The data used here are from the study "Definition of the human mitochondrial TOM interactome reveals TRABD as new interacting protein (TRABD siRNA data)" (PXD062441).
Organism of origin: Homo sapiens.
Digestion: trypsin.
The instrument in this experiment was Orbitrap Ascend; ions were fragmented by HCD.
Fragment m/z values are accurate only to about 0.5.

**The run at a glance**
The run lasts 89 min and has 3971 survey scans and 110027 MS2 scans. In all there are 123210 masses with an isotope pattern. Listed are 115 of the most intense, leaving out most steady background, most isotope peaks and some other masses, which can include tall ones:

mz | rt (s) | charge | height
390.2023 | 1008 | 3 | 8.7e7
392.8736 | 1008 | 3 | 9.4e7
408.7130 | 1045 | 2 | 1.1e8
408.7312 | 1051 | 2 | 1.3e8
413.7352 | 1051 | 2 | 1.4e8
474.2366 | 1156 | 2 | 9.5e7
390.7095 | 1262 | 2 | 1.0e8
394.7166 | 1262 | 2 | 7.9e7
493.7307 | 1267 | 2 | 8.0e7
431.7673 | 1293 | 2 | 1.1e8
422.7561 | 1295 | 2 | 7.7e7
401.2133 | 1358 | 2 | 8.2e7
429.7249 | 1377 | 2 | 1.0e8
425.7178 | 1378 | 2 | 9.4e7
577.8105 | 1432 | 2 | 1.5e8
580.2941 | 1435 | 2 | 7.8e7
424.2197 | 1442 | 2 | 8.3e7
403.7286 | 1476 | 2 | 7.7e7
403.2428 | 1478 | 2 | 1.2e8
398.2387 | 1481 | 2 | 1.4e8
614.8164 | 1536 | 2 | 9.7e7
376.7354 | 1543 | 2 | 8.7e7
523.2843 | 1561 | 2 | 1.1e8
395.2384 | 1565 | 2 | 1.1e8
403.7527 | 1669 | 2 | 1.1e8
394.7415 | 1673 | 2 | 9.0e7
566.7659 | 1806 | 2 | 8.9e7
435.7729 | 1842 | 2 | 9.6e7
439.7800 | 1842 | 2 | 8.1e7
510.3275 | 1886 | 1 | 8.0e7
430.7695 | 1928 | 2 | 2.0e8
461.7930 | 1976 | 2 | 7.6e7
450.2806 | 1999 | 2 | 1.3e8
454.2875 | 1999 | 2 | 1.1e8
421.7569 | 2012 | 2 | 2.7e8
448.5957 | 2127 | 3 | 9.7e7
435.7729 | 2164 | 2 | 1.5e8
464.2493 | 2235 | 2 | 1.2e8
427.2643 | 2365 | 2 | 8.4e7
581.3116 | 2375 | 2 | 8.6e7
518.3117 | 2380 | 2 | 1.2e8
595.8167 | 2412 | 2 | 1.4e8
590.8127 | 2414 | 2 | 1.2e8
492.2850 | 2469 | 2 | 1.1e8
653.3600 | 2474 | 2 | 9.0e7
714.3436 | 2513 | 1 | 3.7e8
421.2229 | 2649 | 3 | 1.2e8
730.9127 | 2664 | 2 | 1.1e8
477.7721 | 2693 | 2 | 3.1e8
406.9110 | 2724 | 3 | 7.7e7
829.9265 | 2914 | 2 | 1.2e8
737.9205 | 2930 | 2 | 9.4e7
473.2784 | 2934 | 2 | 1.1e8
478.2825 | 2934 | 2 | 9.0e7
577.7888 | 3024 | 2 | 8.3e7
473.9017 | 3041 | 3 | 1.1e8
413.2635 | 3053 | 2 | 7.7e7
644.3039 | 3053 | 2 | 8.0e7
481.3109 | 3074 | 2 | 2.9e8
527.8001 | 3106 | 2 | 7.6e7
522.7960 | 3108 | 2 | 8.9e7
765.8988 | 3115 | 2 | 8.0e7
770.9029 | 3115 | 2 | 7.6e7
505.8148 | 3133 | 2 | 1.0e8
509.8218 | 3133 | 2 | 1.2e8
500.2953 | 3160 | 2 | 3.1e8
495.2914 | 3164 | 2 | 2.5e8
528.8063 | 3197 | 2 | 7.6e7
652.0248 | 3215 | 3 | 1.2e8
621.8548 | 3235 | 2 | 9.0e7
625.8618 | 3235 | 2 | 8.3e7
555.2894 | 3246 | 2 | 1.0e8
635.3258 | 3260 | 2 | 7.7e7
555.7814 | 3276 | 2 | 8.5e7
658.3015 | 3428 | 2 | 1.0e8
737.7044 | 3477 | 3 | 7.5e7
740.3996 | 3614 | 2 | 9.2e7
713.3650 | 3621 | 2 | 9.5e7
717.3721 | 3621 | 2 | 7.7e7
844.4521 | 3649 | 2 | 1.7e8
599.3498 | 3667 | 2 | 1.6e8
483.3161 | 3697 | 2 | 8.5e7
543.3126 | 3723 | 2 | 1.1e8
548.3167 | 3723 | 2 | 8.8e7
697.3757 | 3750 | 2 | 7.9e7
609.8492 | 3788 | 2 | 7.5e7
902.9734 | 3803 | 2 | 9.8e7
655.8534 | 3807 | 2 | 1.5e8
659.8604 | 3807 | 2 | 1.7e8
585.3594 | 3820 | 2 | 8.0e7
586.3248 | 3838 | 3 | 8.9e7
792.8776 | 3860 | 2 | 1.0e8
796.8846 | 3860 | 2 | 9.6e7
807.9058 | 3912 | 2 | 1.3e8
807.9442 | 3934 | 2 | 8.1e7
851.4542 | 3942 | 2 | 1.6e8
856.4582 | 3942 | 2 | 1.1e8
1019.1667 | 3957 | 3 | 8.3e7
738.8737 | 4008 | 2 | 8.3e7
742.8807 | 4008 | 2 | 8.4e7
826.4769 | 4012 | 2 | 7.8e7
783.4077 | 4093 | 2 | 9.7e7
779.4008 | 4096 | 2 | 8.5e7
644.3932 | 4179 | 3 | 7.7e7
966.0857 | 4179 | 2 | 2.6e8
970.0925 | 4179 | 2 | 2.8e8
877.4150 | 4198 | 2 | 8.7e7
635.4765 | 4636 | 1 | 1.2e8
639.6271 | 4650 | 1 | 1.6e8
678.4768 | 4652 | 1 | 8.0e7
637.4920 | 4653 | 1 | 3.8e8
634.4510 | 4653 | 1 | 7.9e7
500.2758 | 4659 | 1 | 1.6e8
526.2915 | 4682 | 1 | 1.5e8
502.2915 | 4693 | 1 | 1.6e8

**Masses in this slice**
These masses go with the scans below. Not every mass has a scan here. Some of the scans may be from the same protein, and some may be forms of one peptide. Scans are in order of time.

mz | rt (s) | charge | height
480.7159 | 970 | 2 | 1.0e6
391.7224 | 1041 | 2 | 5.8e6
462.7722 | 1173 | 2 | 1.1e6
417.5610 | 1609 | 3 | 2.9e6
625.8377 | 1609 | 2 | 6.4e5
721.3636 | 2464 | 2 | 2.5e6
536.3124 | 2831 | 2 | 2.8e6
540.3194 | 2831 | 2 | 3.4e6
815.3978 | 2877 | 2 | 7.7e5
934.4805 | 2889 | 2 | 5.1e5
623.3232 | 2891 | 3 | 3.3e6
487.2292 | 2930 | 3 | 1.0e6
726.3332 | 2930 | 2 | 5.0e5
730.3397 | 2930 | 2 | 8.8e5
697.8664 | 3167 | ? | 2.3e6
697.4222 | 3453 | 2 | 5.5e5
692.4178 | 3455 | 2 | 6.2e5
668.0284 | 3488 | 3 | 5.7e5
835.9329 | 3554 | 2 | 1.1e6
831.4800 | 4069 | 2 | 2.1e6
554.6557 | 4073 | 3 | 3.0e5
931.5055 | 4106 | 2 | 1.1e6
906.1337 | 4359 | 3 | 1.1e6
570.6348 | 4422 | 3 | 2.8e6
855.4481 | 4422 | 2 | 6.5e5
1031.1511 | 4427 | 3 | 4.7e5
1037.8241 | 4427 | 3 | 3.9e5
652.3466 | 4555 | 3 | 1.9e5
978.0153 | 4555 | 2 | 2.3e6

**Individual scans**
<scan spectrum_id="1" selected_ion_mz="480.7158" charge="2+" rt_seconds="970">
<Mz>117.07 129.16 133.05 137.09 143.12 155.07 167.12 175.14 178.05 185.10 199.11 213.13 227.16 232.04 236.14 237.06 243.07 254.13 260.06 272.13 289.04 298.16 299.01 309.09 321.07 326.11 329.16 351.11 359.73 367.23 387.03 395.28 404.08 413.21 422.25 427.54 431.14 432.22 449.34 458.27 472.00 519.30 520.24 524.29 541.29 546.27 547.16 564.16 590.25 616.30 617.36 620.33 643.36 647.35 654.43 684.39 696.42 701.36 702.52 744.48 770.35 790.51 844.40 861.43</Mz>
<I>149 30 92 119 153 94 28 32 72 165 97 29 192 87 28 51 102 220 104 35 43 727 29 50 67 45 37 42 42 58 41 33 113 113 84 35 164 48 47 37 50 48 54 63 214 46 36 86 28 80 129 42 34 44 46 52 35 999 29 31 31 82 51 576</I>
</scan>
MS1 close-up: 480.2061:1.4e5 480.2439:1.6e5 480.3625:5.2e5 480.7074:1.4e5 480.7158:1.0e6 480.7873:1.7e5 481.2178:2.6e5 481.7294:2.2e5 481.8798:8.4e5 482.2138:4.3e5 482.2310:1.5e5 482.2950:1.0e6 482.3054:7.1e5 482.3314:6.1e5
Best hit: VC[+57.0215]C[+57.0215]QDIR[+10.0083], near certain, 99%
From: pre-rRNA 2'-O-ribose RNA methyltransferase FTSJ3 (FTSJ3, Q8IY81)
Annotation: y1-H2O = 167.12, y1 = 185.10, a2 = 232.04, b2-NH3 = 243.07, b2 = 260.06, y2 = 298.16, y5²⁺ = 351.11, y3-H2O = 395.28, y3 = 413.21, y6-H2O²⁺ = 422.25, y6²⁺ = 431.14, y4-NH3 = 524.29, y4 = 541.29, y5 = 701.36, y5+i = 702.52, y6-NH3 = 844.40, y6 = 861.43

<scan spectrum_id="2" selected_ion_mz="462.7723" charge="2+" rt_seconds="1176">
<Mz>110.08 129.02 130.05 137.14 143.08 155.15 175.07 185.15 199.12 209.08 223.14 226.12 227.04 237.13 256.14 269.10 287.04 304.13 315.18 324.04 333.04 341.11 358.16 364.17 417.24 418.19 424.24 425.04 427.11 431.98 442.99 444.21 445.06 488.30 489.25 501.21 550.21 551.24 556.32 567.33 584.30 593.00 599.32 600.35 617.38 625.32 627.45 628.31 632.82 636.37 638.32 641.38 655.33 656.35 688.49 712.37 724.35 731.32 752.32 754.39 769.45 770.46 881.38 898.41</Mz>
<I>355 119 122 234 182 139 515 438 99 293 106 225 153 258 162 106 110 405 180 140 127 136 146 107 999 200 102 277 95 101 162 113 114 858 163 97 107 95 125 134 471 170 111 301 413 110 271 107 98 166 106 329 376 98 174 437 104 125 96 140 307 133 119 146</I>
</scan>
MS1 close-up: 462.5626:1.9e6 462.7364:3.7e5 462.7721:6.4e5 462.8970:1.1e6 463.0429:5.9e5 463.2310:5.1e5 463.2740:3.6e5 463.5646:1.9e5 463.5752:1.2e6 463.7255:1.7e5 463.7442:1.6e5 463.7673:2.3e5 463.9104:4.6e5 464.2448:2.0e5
Best hit: HVTYVVAK[+8.0142], likely, 65%
From: pre-rRNA 2'-O-ribose RNA methyltransferase FTSJ3 (FTSJ3, Q8IY81), if the peptide is right
Annotation: y1-H2O = 137.14, y1 = 155.15, a2 or y2-NH3 = 209.08, y2 = 226.12, b2 = 237.13, y4 = 424.24, b4 = 501.21, b5 = 600.35, y6 = 688.49

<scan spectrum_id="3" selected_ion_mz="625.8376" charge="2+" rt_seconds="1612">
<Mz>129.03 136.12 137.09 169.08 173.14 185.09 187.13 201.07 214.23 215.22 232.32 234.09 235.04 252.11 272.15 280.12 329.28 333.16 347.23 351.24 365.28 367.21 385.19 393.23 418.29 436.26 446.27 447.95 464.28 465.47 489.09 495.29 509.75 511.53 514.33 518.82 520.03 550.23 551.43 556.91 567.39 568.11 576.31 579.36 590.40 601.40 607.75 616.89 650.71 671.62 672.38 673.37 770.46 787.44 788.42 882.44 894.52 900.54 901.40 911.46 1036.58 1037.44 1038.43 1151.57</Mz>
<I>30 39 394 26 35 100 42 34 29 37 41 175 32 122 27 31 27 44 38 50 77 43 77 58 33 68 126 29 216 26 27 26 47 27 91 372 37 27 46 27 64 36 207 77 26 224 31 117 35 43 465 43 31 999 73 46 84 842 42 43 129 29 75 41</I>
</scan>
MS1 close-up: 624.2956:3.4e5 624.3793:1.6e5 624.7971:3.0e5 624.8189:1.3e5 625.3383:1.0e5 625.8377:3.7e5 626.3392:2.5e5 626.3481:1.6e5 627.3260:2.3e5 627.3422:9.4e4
Best hit: VDK[+8.0142]LDASESLR[+10.0083], near certain, 99%
From: Clathrin heavy chain 1 (CLTC, Q00610)
Annotation: y1 = 185.09, a2 = 187.13, b2 = 215.22, b3-H2O = 333.16, b3 = 351.24, y3-H2O = 367.21, a4 = 436.26, b4-H2O = 446.27, b4 = 464.28, b4+i = 465.47, y4 = 514.33, y9²⁺ = 518.82, y10²⁺ = 576.31, b5 = 579.36, y5 = 601.40, prec-H2O²⁺ = 616.89, y6 = 672.38, y6+i = 673.37, y7-NH3 = 770.46, y7 = 787.44, y7+i = 788.42, y8-H2O = 882.44, y8 = 900.54, y8+i = 901.40, y9 = 1036.58, y9+i = 1037.44, y10 = 1151.57

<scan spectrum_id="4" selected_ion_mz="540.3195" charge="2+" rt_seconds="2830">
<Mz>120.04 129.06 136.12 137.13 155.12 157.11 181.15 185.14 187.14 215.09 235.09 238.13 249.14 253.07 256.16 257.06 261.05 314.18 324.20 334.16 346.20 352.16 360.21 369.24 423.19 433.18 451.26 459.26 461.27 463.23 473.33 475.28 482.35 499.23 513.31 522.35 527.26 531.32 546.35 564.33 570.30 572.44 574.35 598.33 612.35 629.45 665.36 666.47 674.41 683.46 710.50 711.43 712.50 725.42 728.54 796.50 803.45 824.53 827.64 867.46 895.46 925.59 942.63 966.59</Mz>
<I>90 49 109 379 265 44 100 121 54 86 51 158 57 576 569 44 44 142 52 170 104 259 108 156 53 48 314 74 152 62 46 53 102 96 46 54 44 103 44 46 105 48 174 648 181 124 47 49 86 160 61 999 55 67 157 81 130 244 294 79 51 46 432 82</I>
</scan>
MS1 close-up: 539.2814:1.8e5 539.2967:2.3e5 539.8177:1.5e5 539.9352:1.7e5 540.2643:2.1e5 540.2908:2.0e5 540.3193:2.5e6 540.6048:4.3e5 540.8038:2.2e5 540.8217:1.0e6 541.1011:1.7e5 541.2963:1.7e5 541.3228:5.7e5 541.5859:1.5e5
Best hit: HDVVFLITK[+8.0142], near certain, 99%
From: Clathrin heavy chain 1 (CLTC, Q00610)
Annotation: F immonium = 120.04, y1-H2O = 137.13, y1 = 155.12, b2-H2O = 235.09, y2-H2O = 238.13, b2 = 253.07, y2 = 256.16, a3 = 324.20, b3-H2O = 334.16, b3 = 352.16, y3 = 369.24, b4-H2O = 433.18, b4 = 451.26, y4 = 482.35, prec-H2O²⁺ = 531.32, a5 = 570.30, b5 = 598.33, y5 = 629.45, a6 = 683.46, y6-H2O = 710.50, b6 = 711.43, b6+i = 712.50, y6 = 728.54, a7 = 796.50, b7 = 824.53, y7 = 827.64, y8 = 942.63

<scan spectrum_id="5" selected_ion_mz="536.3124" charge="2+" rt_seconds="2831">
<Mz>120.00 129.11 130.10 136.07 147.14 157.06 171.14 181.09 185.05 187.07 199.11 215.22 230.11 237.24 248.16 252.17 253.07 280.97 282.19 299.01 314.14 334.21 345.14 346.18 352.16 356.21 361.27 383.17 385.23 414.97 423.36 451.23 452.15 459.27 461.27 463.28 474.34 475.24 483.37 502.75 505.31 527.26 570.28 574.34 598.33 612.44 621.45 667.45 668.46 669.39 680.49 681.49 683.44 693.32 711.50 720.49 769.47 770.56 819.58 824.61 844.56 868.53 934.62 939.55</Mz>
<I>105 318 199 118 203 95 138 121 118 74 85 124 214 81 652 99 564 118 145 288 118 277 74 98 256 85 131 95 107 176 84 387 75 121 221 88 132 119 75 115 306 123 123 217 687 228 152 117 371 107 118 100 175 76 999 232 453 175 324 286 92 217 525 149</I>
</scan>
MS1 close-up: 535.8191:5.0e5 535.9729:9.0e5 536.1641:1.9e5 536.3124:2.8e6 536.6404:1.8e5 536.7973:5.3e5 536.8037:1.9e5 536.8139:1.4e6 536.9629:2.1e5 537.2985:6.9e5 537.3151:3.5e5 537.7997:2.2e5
Compared with scan 4, the neutral mass is about 8.01 Da lighter. Recurring here: scan 4's b2, b3, b4, b5, b6 and b7. Moved by the same mass: scan 4's y1 to 147.14, y2 to 248.16, y3 to 361.27, y4 to 474.34, y5 to 621.45.
Best hit: HDVVFLITK, near certain, 99%
From: Clathrin heavy chain 1 (CLTC, Q00610)
Annotation: F immonium = 120.00, y1-H2O = 129.11, y1 = 147.14, y2 = 248.16, b2 = 253.07, b3-H2O = 334.21, b3 = 352.16, y3 = 361.27, b4 = 451.23, b4+i = 452.15, y4 = 474.34, prec-H2O²⁺ = 527.26, a5 = 570.28, b5 = 598.33, y5 = 621.45, a6 = 683.44, b6-H2O = 693.32, b6 = 711.50, y6 = 720.49, y7 = 819.58, b7 = 824.61, y8 = 934.62

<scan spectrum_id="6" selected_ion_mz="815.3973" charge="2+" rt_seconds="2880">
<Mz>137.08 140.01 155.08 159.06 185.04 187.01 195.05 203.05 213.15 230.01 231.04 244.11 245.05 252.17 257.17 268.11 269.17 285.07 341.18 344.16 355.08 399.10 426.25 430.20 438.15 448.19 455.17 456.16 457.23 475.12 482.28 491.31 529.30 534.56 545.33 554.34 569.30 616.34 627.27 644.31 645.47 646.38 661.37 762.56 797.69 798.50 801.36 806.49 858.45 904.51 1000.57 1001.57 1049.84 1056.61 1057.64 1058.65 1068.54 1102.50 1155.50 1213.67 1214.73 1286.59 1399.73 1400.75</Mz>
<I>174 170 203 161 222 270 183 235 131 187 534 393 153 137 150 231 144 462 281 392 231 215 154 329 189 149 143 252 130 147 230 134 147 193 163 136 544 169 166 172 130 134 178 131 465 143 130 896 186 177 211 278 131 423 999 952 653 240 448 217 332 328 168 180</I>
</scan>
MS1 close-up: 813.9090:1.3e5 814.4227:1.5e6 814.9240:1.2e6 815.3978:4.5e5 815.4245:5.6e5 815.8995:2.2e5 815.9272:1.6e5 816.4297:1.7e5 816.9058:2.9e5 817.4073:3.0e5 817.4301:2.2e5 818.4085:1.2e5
Best hit: TEIMSPLYQDEAPK[+8.0142], near certain, 99%
From: pre-rRNA 2'-O-ribose RNA methyltransferase FTSJ3 (FTSJ3, Q8IY81)
Annotation: y1-H2O = 137.08, y1 = 155.08, a2 = 203.05, b2-H2O = 213.15, b2 = 231.04, y2 = 252.17, b3 = 344.16, y7²⁺ = 430.20, b4 = 475.12, y10-H2O²⁺ = 569.30, prec-H2O²⁺ = 806.49, y7 = 858.45, y9 = 1068.54, y10 = 1155.50, y11 = 1286.59, y12 = 1399.73, y12+i = 1400.75

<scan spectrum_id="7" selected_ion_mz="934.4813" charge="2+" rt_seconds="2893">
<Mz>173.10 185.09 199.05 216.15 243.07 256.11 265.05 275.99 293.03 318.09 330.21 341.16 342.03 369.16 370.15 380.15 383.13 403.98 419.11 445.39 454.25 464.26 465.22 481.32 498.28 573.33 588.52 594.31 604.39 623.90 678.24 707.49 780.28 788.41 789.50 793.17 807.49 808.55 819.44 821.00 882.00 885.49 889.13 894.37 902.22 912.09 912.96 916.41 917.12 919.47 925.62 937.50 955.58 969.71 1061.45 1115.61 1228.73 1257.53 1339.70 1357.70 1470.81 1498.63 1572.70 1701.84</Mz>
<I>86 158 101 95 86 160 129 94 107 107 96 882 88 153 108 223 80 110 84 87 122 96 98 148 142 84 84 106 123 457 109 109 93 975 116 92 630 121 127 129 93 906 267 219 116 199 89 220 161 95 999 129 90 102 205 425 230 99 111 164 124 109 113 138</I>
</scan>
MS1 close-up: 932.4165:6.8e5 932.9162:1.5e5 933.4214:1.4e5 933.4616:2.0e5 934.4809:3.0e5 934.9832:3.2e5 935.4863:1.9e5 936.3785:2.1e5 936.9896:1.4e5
Best hit: YESLELC[+57.0215]R[+10.0083]PVLQQGR[+10.0083], near certain, 99%
From: Clathrin heavy chain 1 (CLTC, Q00610)
Annotation: y1 = 185.09, a2 = 265.05, b2 = 293.03, b3 = 380.15, a4 = 465.22, y4-NH3 = 481.32, y4 = 498.28, a5 or y5-NH3 = 594.31, b5-H2O = 604.39, y10²⁺ = 623.90, y13²⁺ = 788.41, y7 = 807.49, y7+i = 808.55, prec-H2O²⁺ = 925.62, y8-H2O = 955.58, b8 = 1061.45, y10-H2O = 1228.73, b10 = 1257.53, y11-H2O = 1357.70, y12-H2O or a12 = 1470.81, b12 = 1498.63

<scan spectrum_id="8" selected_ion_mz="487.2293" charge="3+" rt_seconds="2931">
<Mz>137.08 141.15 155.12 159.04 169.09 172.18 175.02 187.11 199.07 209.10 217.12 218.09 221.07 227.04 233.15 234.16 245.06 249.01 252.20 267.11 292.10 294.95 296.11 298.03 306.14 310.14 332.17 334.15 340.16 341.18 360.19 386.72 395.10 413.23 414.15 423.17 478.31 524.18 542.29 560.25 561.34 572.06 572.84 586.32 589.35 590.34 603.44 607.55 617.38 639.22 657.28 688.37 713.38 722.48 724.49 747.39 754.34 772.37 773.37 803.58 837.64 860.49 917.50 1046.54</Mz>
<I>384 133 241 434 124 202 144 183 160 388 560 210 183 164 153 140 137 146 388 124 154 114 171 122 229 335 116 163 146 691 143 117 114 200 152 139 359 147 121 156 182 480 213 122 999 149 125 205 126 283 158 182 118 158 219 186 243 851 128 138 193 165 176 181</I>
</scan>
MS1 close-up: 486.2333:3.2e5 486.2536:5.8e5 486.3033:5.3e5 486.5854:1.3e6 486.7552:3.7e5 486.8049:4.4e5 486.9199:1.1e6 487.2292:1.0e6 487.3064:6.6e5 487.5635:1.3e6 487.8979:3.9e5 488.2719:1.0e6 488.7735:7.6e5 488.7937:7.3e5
Best hit: AHTMTDDVTFWK[+8.0142], near certain, 99%
From: Clathrin heavy chain 1 (CLTC, Q00610)
Annotation: y1-H2O = 137.08, y1 = 155.12, W immonium = 159.04, b2 = 209.10, b4²⁺ = 221.07, b3-H2O = 292.10, b3 = 310.14, y2 = 341.18, b7²⁺ = 386.72, a4 = 413.23, b4-H2O = 423.17, b5 = 542.29, b10²⁺ = 560.25, y4 = 589.35, y4+i = 590.34, b6-H2O = 639.22, b6 = 657.28, y5 = 688.37, b7 = 772.37, b7+i = 773.37

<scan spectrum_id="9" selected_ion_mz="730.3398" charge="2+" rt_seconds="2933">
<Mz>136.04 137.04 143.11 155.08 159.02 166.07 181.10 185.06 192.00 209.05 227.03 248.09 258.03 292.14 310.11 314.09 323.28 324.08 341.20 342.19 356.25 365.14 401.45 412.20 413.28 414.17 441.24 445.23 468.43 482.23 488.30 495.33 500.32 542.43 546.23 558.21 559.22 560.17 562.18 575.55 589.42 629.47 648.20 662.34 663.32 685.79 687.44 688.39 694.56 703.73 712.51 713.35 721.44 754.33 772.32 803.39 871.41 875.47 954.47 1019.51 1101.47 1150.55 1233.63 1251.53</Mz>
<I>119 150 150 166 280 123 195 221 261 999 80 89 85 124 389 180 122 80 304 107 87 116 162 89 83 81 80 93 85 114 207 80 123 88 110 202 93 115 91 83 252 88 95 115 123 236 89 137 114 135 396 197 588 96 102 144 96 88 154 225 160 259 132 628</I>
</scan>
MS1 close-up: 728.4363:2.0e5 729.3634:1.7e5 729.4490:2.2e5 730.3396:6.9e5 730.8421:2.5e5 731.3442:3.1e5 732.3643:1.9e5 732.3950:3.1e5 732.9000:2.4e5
Same neutral mass as scan 8, in a different charge state and at about the same time. The peaks in common include that scan's b2, b3, b7, y1, y2, y4 and y5.
Best hit: AHTMTDDVTFWK[+8.0142], near certain, 99%
From: Clathrin heavy chain 1 (CLTC, Q00610)
Annotation: y1-H2O = 137.04, y1 = 155.08, W immonium = 159.02, a2 = 181.10, b2 = 209.05, b3-H2O = 292.14, b3 = 310.11, y2 = 341.20, b4 = 441.24, y3 = 488.30, y4 = 589.42, y5 = 688.39, prec-H2O²⁺ = 721.44, b7-H2O = 754.33, b7 = 772.32, y6 = 803.39, b8 = 871.41, b9-H2O = 954.47, y8 = 1019.51, b10-H2O = 1101.47, y9 = 1150.55, y10 = 1251.53

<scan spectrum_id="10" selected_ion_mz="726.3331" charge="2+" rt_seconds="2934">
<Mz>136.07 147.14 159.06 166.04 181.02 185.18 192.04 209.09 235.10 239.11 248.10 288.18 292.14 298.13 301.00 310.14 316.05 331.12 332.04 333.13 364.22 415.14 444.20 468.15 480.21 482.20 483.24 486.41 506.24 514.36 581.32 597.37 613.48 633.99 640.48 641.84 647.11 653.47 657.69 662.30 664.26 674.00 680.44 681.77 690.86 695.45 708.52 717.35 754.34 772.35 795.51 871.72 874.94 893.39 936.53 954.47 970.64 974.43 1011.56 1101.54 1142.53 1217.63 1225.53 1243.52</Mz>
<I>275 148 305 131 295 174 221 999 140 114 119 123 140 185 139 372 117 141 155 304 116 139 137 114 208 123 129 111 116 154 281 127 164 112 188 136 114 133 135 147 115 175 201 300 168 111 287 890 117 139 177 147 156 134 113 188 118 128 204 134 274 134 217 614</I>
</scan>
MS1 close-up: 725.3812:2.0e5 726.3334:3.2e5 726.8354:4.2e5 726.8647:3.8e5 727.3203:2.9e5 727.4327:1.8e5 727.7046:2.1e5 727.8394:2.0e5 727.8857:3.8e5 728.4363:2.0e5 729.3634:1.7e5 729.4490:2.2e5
Compared with scan 9, the neutral mass is about 8.01 Da lighter. Shared peaks include that scan's b2, b3 and b7. Shifted by that mass: that scan's y1 to 147.14, y2 to 333.13, y3 to 480.21, y4 to 581.32, y5 to 680.44.
Best hit: AHTMTDDVTFWK, near certain, 99%
From: Clathrin heavy chain 1 (CLTC, Q00610)
Annotation: y1 = 147.14, W immonium = 159.06, a2 = 181.02, b2 = 209.09, b3-H2O = 292.14, b3 = 310.14, y2 = 333.13, y3 = 480.21, y8²⁺ = 506.24, y4 = 581.32, b11²⁺ = 653.47, y5 = 680.44, y11-H2O²⁺ = 681.77, y11²⁺ = 690.86, prec-H2O²⁺ = 717.35, b7-H2O = 754.34, b7 = 772.35, y6 = 795.51, y7-NH3 = 893.39, b9-H2O = 954.47, y8 = 1011.56, b10-H2O = 1101.54, y9 = 1142.53, y10-H2O = 1225.53, y10 = 1243.52

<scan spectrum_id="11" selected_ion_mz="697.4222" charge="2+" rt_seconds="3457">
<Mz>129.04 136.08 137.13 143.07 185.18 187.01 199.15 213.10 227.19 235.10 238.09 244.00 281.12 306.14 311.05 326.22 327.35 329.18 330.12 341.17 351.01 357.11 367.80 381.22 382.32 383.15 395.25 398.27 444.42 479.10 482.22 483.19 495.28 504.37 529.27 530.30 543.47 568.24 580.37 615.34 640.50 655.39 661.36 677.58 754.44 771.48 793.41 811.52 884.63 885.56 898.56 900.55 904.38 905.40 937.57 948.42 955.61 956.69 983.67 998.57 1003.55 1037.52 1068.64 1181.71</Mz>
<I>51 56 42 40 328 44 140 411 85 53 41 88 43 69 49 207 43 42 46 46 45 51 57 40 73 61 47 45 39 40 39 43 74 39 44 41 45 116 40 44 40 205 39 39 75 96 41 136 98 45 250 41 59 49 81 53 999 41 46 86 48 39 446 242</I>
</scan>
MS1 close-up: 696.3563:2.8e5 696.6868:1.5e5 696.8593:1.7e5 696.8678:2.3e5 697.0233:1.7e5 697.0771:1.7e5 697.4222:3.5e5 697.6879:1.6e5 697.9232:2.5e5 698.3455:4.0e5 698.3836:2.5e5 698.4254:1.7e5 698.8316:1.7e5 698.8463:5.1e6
Best hit: VIIIGSGVSGLAAAR[+10.0083], near certain, 99%
From: Lysine-specific histone demethylase 1A (KDM1A, O60341)
Annotation: y1 or a2 = 185.18, b2 = 213.10, y2-H2O = 238.09, b3 = 326.22, y4-NH3 = 381.22, y4 = 398.27, y6 = 568.24, b7 = 640.50, y7 = 655.39, y8 = 754.44, y9-H2O = 793.41, y9 = 811.52, y10 = 898.56, y11-H2O = 937.57, y11 = 955.61, y11+i = 956.69, y12 = 1068.64, y13 = 1181.71

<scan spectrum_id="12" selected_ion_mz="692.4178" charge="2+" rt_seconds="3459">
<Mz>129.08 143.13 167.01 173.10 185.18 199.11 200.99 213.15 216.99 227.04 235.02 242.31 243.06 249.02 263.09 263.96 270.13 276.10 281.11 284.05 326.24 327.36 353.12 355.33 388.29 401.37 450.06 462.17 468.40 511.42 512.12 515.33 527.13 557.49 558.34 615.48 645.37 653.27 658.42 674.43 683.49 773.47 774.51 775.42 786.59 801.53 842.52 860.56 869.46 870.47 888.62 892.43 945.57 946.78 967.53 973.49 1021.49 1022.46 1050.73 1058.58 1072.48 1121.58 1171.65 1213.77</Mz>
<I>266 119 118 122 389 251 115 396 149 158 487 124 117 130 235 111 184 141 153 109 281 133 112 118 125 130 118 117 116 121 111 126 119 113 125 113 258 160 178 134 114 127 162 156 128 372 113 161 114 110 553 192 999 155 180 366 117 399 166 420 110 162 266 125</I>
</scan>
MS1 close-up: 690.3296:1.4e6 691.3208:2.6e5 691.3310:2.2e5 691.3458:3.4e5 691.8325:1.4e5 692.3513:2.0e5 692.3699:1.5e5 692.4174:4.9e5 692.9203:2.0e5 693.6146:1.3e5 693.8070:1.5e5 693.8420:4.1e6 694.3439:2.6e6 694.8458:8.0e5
Against scan 11, the neutral mass is about 10.01 Da lighter. Recurring here: that scan's b2 and b3. Moved by the same mass: that scan's y4 to 388.29, y6 to 558.34, y7 to 645.37, y9 to 801.53, y10 to 888.62.
Best hit: VIIIGSGVSGLAAAR, near certain, 99%
From: Lysine-specific histone demethylase 1A (KDM1A, O60341)
Annotation: a2 = 185.18, b2 = 213.15, b3 = 326.24, y4 = 388.29, y9²⁺ = 401.37, a5 = 468.40, y6 = 558.34, y7 = 645.37, prec-H2O²⁺ = 683.49, y9 = 801.53, y10 = 888.62, y11 = 945.57, y12 = 1058.58, y13 = 1171.65

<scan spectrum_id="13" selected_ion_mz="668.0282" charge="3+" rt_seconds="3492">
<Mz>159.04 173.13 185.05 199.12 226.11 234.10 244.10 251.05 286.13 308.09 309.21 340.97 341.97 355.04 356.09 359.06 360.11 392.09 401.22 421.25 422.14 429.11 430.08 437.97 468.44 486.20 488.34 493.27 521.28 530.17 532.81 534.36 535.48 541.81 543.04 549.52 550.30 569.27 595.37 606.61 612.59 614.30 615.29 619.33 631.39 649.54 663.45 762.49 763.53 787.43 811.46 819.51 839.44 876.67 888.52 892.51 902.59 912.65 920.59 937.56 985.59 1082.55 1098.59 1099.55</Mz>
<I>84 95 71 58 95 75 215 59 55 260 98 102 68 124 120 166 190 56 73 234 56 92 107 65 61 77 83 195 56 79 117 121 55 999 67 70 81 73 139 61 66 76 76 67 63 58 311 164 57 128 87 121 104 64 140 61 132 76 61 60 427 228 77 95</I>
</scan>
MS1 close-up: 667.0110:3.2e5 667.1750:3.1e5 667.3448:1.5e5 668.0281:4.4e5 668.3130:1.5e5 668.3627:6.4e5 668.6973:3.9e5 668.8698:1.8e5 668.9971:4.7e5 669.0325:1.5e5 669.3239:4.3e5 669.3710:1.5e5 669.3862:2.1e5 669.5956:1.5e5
Best hit: unknown

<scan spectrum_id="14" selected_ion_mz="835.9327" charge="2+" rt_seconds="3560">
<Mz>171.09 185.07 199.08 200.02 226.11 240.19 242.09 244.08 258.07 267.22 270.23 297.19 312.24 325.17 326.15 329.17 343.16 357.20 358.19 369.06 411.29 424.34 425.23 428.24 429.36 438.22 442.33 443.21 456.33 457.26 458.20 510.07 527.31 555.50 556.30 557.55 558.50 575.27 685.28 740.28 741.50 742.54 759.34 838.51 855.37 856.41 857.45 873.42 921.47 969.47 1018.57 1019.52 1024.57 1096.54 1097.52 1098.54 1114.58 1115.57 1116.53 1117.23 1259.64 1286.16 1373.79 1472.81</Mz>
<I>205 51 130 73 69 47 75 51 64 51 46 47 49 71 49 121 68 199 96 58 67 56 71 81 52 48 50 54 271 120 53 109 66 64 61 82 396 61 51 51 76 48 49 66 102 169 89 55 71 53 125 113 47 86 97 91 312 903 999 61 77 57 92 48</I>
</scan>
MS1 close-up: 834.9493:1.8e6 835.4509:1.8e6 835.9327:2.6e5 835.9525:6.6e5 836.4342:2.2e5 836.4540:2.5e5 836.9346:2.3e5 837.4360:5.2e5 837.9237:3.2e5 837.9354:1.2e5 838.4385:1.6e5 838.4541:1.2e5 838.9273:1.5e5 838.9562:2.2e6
Best hit: AVLQEEQANLWFSK[+8.0142], long shot, 35%
From: pre-rRNA 2'-O-ribose RNA methyltransferase FTSJ3 (FTSJ3, Q8IY81), if the peptide is right
Annotation: b2 = 171.09, y2 = 242.09, y7-H2O²⁺ = 428.24, y4 = 575.27, y7-H2O = 855.37, y7-NH3 = 856.41, y7-NH3+i = 857.45, y7 = 873.42, b10 = 1096.54, y10 = 1259.64

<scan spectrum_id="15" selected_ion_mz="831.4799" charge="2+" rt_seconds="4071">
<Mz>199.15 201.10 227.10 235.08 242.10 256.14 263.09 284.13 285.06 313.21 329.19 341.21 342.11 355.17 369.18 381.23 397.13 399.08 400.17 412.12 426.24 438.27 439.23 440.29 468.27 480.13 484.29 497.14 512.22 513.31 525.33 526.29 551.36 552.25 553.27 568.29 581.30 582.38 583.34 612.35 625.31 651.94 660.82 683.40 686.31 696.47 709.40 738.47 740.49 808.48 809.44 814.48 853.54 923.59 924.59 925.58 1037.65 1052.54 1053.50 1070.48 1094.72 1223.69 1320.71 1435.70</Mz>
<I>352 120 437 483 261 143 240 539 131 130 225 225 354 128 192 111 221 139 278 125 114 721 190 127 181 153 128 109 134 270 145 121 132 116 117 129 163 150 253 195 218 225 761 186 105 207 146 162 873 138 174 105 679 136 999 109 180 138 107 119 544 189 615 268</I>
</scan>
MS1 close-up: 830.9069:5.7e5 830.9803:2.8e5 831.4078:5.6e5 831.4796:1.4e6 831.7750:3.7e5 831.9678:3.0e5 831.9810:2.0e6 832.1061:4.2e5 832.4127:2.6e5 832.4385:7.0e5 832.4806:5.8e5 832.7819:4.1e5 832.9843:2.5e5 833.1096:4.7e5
Best hit: ILDPEGLALGAVIASSK[+8.0142], near certain, 99%
From: pre-rRNA 2'-O-ribose RNA methyltransferase FTSJ3 (FTSJ3, Q8IY81)
Annotation: a2 = 199.15, b2 = 227.10, y2 = 242.10, y3 = 329.19, b3 = 342.11, y4 = 400.17, b4 = 439.23, y5 = 513.31, b5 = 568.29, y6 = 612.35, b6 = 625.31, y14²⁺ = 660.82, y7 = 683.40, b7 = 738.47, y8 = 740.49, b8 = 809.44, y9 = 853.54, y10 = 924.59, y10+i = 925.58, y11 = 1037.65, y12 = 1094.72, y13 = 1223.69, y14 = 1320.71, y15 = 1435.70

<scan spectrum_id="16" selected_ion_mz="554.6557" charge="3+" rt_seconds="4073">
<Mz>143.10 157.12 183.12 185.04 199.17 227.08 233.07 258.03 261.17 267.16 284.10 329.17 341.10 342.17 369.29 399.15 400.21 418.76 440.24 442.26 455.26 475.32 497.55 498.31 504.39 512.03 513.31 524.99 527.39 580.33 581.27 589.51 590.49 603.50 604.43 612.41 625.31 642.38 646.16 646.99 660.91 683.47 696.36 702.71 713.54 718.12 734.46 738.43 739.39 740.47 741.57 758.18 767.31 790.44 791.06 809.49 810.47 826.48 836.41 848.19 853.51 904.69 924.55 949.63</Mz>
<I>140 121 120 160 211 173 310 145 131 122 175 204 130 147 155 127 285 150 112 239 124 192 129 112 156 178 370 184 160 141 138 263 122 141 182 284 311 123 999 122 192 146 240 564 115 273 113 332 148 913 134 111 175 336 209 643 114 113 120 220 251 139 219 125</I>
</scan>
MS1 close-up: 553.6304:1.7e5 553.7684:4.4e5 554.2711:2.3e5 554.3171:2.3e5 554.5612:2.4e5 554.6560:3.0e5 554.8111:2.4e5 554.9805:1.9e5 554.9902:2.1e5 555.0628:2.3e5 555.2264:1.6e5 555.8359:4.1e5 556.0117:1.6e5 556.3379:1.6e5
Same neutral mass as scan 15, at another charge and at about the same time. Shared peaks include scan 15's y4, y5, y6, y7, y8, y9, y10 and y14²⁺.
Best hit: ILDPEGLALGAVIASSK[+8.0142], near certain, 99%
From: pre-rRNA 2'-O-ribose RNA methyltransferase FTSJ3 (FTSJ3, Q8IY81)
Annotation: a2 = 199.17, b2 = 227.08, y3 = 329.17, b3 = 342.17, y4 = 400.21, y5 = 513.31, y6 = 612.41, b6 = 625.31, y14²⁺ = 660.91, y7 = 683.47, b7 = 738.43, b7+i = 739.39, y8 = 740.47, y8+i = 741.57, b8 = 809.49, b8+i = 810.47, y9 = 853.51, y10 = 924.55

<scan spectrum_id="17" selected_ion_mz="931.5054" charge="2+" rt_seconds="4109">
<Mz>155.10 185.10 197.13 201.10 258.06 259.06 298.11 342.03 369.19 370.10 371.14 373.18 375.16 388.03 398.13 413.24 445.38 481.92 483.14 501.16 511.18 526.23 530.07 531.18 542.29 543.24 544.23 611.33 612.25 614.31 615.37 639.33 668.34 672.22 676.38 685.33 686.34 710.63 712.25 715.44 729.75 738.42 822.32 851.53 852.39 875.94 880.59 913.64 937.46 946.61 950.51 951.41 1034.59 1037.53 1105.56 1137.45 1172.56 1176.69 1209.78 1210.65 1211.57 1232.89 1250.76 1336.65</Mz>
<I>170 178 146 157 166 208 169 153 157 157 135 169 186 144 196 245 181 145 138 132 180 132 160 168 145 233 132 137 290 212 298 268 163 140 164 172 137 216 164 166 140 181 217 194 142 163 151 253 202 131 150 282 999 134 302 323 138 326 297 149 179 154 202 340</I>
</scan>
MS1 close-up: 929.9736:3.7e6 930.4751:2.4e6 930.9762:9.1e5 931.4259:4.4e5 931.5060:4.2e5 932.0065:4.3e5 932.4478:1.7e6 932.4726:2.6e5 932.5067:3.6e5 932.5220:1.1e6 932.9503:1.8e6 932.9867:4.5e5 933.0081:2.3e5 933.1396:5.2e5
Best hit: ALLDLC[+57.0215]AAPGGWLQVAAK[+8.0142], near certain, 99%
From: pre-rRNA 2'-O-ribose RNA methyltransferase FTSJ3 (FTSJ3, Q8IY81)
Annotation: y1 = 155.10, b2 = 185.10, b3 = 298.11, b4 = 413.24, b5 = 526.23, b6-H2O = 668.34, b6 = 686.34, y8 = 880.59, y9 = 937.46, y10 = 1034.59, y11 = 1105.56, y12 = 1176.69, y13 = 1336.65

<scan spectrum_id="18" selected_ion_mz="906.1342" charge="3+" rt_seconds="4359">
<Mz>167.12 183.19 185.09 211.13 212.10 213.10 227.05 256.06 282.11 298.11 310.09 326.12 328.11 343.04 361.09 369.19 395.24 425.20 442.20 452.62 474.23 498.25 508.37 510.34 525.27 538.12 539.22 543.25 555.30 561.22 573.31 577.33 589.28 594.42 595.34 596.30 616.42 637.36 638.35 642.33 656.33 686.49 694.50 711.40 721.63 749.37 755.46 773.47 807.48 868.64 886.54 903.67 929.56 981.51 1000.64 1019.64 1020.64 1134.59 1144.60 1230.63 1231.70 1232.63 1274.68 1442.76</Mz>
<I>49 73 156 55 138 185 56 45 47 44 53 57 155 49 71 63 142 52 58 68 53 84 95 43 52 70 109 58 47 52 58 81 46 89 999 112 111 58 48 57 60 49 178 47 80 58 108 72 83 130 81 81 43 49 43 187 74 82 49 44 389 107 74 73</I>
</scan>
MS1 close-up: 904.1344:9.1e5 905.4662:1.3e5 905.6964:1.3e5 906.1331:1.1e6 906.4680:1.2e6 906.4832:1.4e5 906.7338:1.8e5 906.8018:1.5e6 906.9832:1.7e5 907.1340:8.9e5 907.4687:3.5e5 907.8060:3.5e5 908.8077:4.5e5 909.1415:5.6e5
Best hit: VLLSIC[+57.0215]SLLC[+57.0215]DPNPDDPLVPEIAR[+10.0083], near certain, 99%
From: Ubiquitin-conjugating enzyme E2 D2 (UBE2D2, P62837) (or a close relative)
Annotation: y1-H2O = 167.12, y1 = 185.09, b2 = 213.10, y2 = 256.06, b3 = 326.12, y3 = 369.19, b4-H2O = 395.24, y4 = 498.25, b5-H2O = 508.37, y9²⁺ = 510.34, y5-H2O = 577.33, y5 = 595.34, y5+i = 596.30, y11²⁺ = 616.42, y6 = 694.50, b7-H2O = 755.46, b7 = 773.47, y7 = 807.48, b8 = 886.54, b9-H2O = 981.51, y9 = 1019.64, y9+i = 1020.64, y10 = 1134.59, y11 = 1231.70, y11+i = 1232.63, b11 = 1274.68, y13 = 1442.76

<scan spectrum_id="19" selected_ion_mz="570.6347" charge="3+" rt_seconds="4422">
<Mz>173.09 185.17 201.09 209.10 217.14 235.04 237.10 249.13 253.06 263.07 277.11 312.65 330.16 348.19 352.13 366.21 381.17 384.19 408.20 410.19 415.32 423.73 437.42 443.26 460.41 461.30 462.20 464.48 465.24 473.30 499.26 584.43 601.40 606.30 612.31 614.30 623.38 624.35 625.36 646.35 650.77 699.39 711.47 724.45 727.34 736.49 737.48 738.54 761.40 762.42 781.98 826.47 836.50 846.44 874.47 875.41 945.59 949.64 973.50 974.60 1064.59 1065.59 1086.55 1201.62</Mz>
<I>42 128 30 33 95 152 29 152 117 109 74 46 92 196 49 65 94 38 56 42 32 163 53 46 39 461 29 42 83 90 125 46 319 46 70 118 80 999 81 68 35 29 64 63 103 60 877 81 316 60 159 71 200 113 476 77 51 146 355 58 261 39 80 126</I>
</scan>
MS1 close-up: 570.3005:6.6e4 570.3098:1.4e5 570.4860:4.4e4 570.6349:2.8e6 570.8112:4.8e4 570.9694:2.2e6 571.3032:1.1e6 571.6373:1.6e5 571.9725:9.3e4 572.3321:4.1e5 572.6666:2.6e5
Best hit: FDFVHDLVLYLYR[+10.0083], near certain, 99%
From: Clathrin heavy chain 1 (CLTC, Q00610)
Annotation: y1 = 185.17, a2 = 235.04, b2 = 263.07, y4²⁺ = 312.65, y2-H2O = 330.16, y2 = 348.19, b6²⁺ = 381.17, b3 = 410.19, y3-H2O = 443.26, y3 = 461.30, y3+i = 462.20, y9²⁺ = 601.40, y4-H2O = 606.30, y4 = 624.35, b5 = 646.35, y11²⁺ = 724.45, y5 = 737.48, y5+i = 738.54, b6 = 761.40, b6+i = 762.42, y12²⁺ = 781.98, y6 = 836.50, b7 = 874.47, b7+i = 875.41, y7 = 949.64, b8 = 973.50, b8+i = 974.60, y8 = 1064.59, y8+i = 1065.59, b9 = 1086.55, y9 = 1201.62

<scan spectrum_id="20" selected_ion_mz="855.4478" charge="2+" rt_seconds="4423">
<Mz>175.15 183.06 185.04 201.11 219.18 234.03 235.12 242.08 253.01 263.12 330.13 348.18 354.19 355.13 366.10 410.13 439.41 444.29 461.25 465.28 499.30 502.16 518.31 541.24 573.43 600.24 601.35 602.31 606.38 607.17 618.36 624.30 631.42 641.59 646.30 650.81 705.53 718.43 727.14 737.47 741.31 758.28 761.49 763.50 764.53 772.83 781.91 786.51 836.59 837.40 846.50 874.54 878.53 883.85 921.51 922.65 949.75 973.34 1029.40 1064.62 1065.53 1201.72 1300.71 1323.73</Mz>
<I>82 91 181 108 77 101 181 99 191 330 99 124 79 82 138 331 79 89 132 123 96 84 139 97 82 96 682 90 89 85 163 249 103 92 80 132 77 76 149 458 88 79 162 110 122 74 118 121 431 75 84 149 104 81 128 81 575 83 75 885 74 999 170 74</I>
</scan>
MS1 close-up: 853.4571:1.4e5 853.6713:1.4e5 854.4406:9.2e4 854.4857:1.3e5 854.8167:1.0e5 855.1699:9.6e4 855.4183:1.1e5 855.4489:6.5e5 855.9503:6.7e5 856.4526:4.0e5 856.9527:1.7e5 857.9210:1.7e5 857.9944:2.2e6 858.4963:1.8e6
The same neutral mass as scan 19, at another charge and at about the same time. Shared peaks include that scan's y4, y5, y6, y7, y8, y9, y9²⁺ and y12²⁺.
Best hit: FDFVHDLVLYLYR[+10.0083], near certain, 99%
From: Clathrin heavy chain 1 (CLTC, Q00610)
Annotation: y1 = 185.04, a2 = 235.12, b2 = 263.12, y2-H2O = 330.13, y2 = 348.18, b3 = 410.13, y3-NH3 = 444.29, y3 = 461.25, y9²⁺ = 601.35, y4-H2O = 606.38, a5 = 618.36, y4 = 624.30, b5 = 646.30, y10²⁺ = 650.81, y5 = 737.47, b6 = 761.49, b12²⁺ = 763.50, y12-H2O²⁺ = 772.83, y12²⁺ = 781.91, y6 = 836.59, y6+i = 837.40, prec-H2O²⁺ = 846.50, b7 = 874.54, y7 = 949.75, y8 = 1064.62, y8+i = 1065.53, y9 = 1201.72, y10 = 1300.71

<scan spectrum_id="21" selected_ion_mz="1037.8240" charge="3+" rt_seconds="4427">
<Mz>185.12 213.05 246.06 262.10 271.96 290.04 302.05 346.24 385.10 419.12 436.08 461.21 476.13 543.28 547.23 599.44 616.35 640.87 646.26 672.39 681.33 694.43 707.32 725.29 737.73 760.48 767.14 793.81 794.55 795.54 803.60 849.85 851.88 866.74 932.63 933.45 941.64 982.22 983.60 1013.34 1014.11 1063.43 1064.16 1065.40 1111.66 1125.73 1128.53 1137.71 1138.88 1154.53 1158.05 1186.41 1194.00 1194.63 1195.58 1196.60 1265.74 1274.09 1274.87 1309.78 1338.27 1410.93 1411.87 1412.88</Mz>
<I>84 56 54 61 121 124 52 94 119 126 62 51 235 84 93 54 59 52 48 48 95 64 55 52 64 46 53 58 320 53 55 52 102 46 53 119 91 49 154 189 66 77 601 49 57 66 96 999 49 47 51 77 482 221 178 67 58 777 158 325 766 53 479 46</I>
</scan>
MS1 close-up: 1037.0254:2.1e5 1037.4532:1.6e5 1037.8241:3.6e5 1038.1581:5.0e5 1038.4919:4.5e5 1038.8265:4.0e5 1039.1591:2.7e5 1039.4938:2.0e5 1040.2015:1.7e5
Best hit: EC[+57.0215]FGAC[+57.0215]LFTC[+57.0215]YDLLR[+10.0083]PDVVLETAWR[+10.0083], near certain, 99%
From: Clathrin heavy chain 1 (CLTC, Q00610)
Annotation: y1 = 185.12, a2 = 262.10, b2-H2O or y4²⁺ = 271.96, b2 = 290.04, b3-H2O = 419.12, b4-H2O = 476.13, y4 = 543.28, b5-H2O = 547.23, y5 = 672.39, y11²⁺ = 681.33, b6-H2O = 707.32, b6 = 725.29, y13²⁺ = 794.55, y20³⁺ = 849.85, y14²⁺ = 851.88, y15²⁺ = 933.45, y23³⁺ = 941.64, y8 = 983.60, y16²⁺ = 1013.34, y17²⁺ = 1064.16, y18-H2O²⁺ = 1128.53, y18²⁺ = 1137.71, y19²⁺ = 1194.00, y20²⁺ = 1274.09, y21²⁺ = 1309.78, y22²⁺ = 1338.27, y23²⁺ = 1411.87

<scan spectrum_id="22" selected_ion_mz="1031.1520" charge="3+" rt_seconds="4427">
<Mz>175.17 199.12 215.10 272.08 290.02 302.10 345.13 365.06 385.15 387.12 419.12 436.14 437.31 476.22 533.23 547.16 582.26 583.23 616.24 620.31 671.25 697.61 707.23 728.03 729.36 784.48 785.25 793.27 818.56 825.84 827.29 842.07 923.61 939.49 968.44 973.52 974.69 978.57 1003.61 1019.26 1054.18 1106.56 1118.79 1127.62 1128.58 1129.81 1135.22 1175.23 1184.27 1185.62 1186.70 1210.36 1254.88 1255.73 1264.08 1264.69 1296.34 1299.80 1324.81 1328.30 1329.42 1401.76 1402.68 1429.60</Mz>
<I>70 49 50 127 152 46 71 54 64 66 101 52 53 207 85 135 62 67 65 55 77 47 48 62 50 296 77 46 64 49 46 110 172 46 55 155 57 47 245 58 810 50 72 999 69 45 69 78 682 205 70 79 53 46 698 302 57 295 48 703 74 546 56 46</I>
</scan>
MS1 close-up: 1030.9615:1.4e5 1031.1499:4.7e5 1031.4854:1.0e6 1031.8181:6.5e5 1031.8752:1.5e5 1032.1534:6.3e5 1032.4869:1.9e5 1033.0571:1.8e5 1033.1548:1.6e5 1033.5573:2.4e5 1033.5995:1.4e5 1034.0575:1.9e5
Compared with scan 21, this peptide measures about 20.02 Da lighter. Shared peaks include that scan's b2. Shifted by that mass, divided by the ion's charge: scan 21's y13²⁺ to 784.48, y14²⁺ to 842.07, y15²⁺ to 923.61, y16²⁺ to 1003.61, y17²⁺ to 1054.18.
Best hit: EC[+57.0215]FGAC[+57.0215]LFTC[+57.0215]YDLLRPDVVLETAWR, near certain, 99%
From: Clathrin heavy chain 1 (CLTC, Q00610)
Annotation: y1 = 175.17, b2-H2O = 272.08, b2 = 290.02, b3-H2O = 419.12, b3 = 437.31, b4-H2O = 476.22, y4 = 533.23, b5-H2O = 547.16, b6-H2O = 707.23, y12²⁺ = 728.03, y13²⁺ = 784.48, y14²⁺ = 842.07, y15²⁺ = 923.61, y8 = 973.52, y8+i = 974.69, y16²⁺ = 1003.61, y17²⁺ = 1054.18, y18²⁺ = 1127.62, y19²⁺ = 1184.27, y10 = 1185.62, y10+i = 1186.70, y20²⁺ = 1264.08, y21²⁺ = 1299.80, y22²⁺ = 1328.30, y23²⁺ = 1401.76

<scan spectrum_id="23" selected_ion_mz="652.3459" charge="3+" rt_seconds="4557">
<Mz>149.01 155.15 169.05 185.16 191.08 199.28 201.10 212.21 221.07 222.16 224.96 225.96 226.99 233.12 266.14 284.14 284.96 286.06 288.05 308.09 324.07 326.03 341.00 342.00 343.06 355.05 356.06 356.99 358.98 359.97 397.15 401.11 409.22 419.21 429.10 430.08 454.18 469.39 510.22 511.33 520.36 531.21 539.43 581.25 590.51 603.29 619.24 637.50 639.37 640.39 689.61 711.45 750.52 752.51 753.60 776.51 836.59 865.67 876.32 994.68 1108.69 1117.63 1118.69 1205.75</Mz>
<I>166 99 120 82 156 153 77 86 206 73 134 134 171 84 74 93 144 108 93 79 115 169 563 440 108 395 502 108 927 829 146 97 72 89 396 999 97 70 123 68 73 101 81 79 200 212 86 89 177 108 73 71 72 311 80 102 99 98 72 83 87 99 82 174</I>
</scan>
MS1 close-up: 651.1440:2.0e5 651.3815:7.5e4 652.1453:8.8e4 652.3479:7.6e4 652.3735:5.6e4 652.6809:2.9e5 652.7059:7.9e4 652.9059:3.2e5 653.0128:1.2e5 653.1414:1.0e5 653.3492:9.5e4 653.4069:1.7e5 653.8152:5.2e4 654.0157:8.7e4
Best hit: AFMTADLPNELIELLEK[+8.0142], near certain, 99%
From: Clathrin heavy chain 1 (CLTC, Q00610) (or a close relative)
Annotation: y1 = 155.15, a2 = 191.08, y3²⁺ = 199.28, b2-H2O = 201.10, y2-H2O = 266.14, y2 = 284.14, y3 = 397.15, y4 = 510.22, y10²⁺ = 603.29, b6-H2O = 619.24, y5 = 639.37, b7 = 750.52, y6 = 752.51, y6+i = 753.60, b15²⁺ = 836.59, y7 = 865.67, y8 = 994.68, y9 = 1108.69, y10 = 1205.75

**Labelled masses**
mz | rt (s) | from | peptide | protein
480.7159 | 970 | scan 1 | VC[+57.0215]C[+57.0215]QDIR[+10.0083] | FTSJ3
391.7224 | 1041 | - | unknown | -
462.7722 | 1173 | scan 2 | HVTYVVAK[+8.0142] (uncertain) | FTSJ3, if the peptide is right
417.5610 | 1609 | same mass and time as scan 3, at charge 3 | VDK[+8.0142]LDASESLR[+10.0083] | CLTC
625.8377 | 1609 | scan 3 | VDK[+8.0142]LDASESLR[+10.0083] | CLTC
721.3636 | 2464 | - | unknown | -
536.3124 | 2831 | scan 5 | HDVVFLITK | CLTC
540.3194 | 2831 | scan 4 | HDVVFLITK[+8.0142] | CLTC
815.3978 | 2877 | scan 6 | TEIMSPLYQDEAPK[+8.0142] | FTSJ3
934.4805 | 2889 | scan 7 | YESLELC[+57.0215]R[+10.0083]PVLQQGR[+10.0083] | CLTC
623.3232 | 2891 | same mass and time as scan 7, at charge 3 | YESLELC[+57.0215]R[+10.0083]PVLQQGR[+10.0083] | CLTC
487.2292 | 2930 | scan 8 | AHTMTDDVTFWK[+8.0142] | CLTC
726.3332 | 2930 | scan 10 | AHTMTDDVTFWK | CLTC
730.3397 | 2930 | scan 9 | AHTMTDDVTFWK[+8.0142] | CLTC
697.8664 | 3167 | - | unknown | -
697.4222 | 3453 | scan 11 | VIIIGSGVSGLAAAR[+10.0083] | KDM1A
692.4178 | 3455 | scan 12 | VIIIGSGVSGLAAAR | KDM1A
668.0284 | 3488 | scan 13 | unknown | -
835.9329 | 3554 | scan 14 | AVLQEEQANLWFSK[+8.0142] (only a guess) | FTSJ3, if the peptide is right
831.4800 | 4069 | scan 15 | ILDPEGLALGAVIASSK[+8.0142] | FTSJ3
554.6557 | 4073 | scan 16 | ILDPEGLALGAVIASSK[+8.0142] | FTSJ3
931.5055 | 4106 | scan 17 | ALLDLC[+57.0215]AAPGGWLQVAAK[+8.0142] | FTSJ3
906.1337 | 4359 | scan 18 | VLLSIC[+57.0215]SLLC[+57.0215]DPNPDDPLVPEIAR[+10.0083] | UBE2D2 (or a close relative)
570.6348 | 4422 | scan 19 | FDFVHDLVLYLYR[+10.0083] | CLTC
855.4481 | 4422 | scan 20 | FDFVHDLVLYLYR[+10.0083] | CLTC
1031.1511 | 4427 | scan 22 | EC[+57.0215]FGAC[+57.0215]LFTC[+57.0215]YDLLRPDVVLETAWR | CLTC
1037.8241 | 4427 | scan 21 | EC[+57.0215]FGAC[+57.0215]LFTC[+57.0215]YDLLR[+10.0083]PDVVLETAWR[+10.0083] | CLTC
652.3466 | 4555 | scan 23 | AFMTADLPNELIELLEK[+8.0142] | CLTC (or a close relative)
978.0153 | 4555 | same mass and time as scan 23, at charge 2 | AFMTADLPNELIELLEK[+8.0142] | CLTC (or a close relative)

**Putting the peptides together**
- Scans 1, 6, 15, 16 and 17: 4 peptides of pre-rRNA 2'-O-ribose RNA methyltransferase FTSJ3 (FTSJ3, Q8IY81). These scans cover residues 47-64, 292-298, 580-593 and 662-678 of its 847 residues. Scans 2 and 14 may belong here too.
- Scans 3, 4, 5, 7, 8, 9, 10, 19, 20, 21, 22 and 23: 7 peptides of Clathrin heavy chain 1 (CLTC, Q00610). These scans cover residues 101-112, 270-278, 430-444, 781-793, 994-1010, 1564-1588 and 1610-1620 of its 1675 residues. 1 of the peptides could also come from a close relative.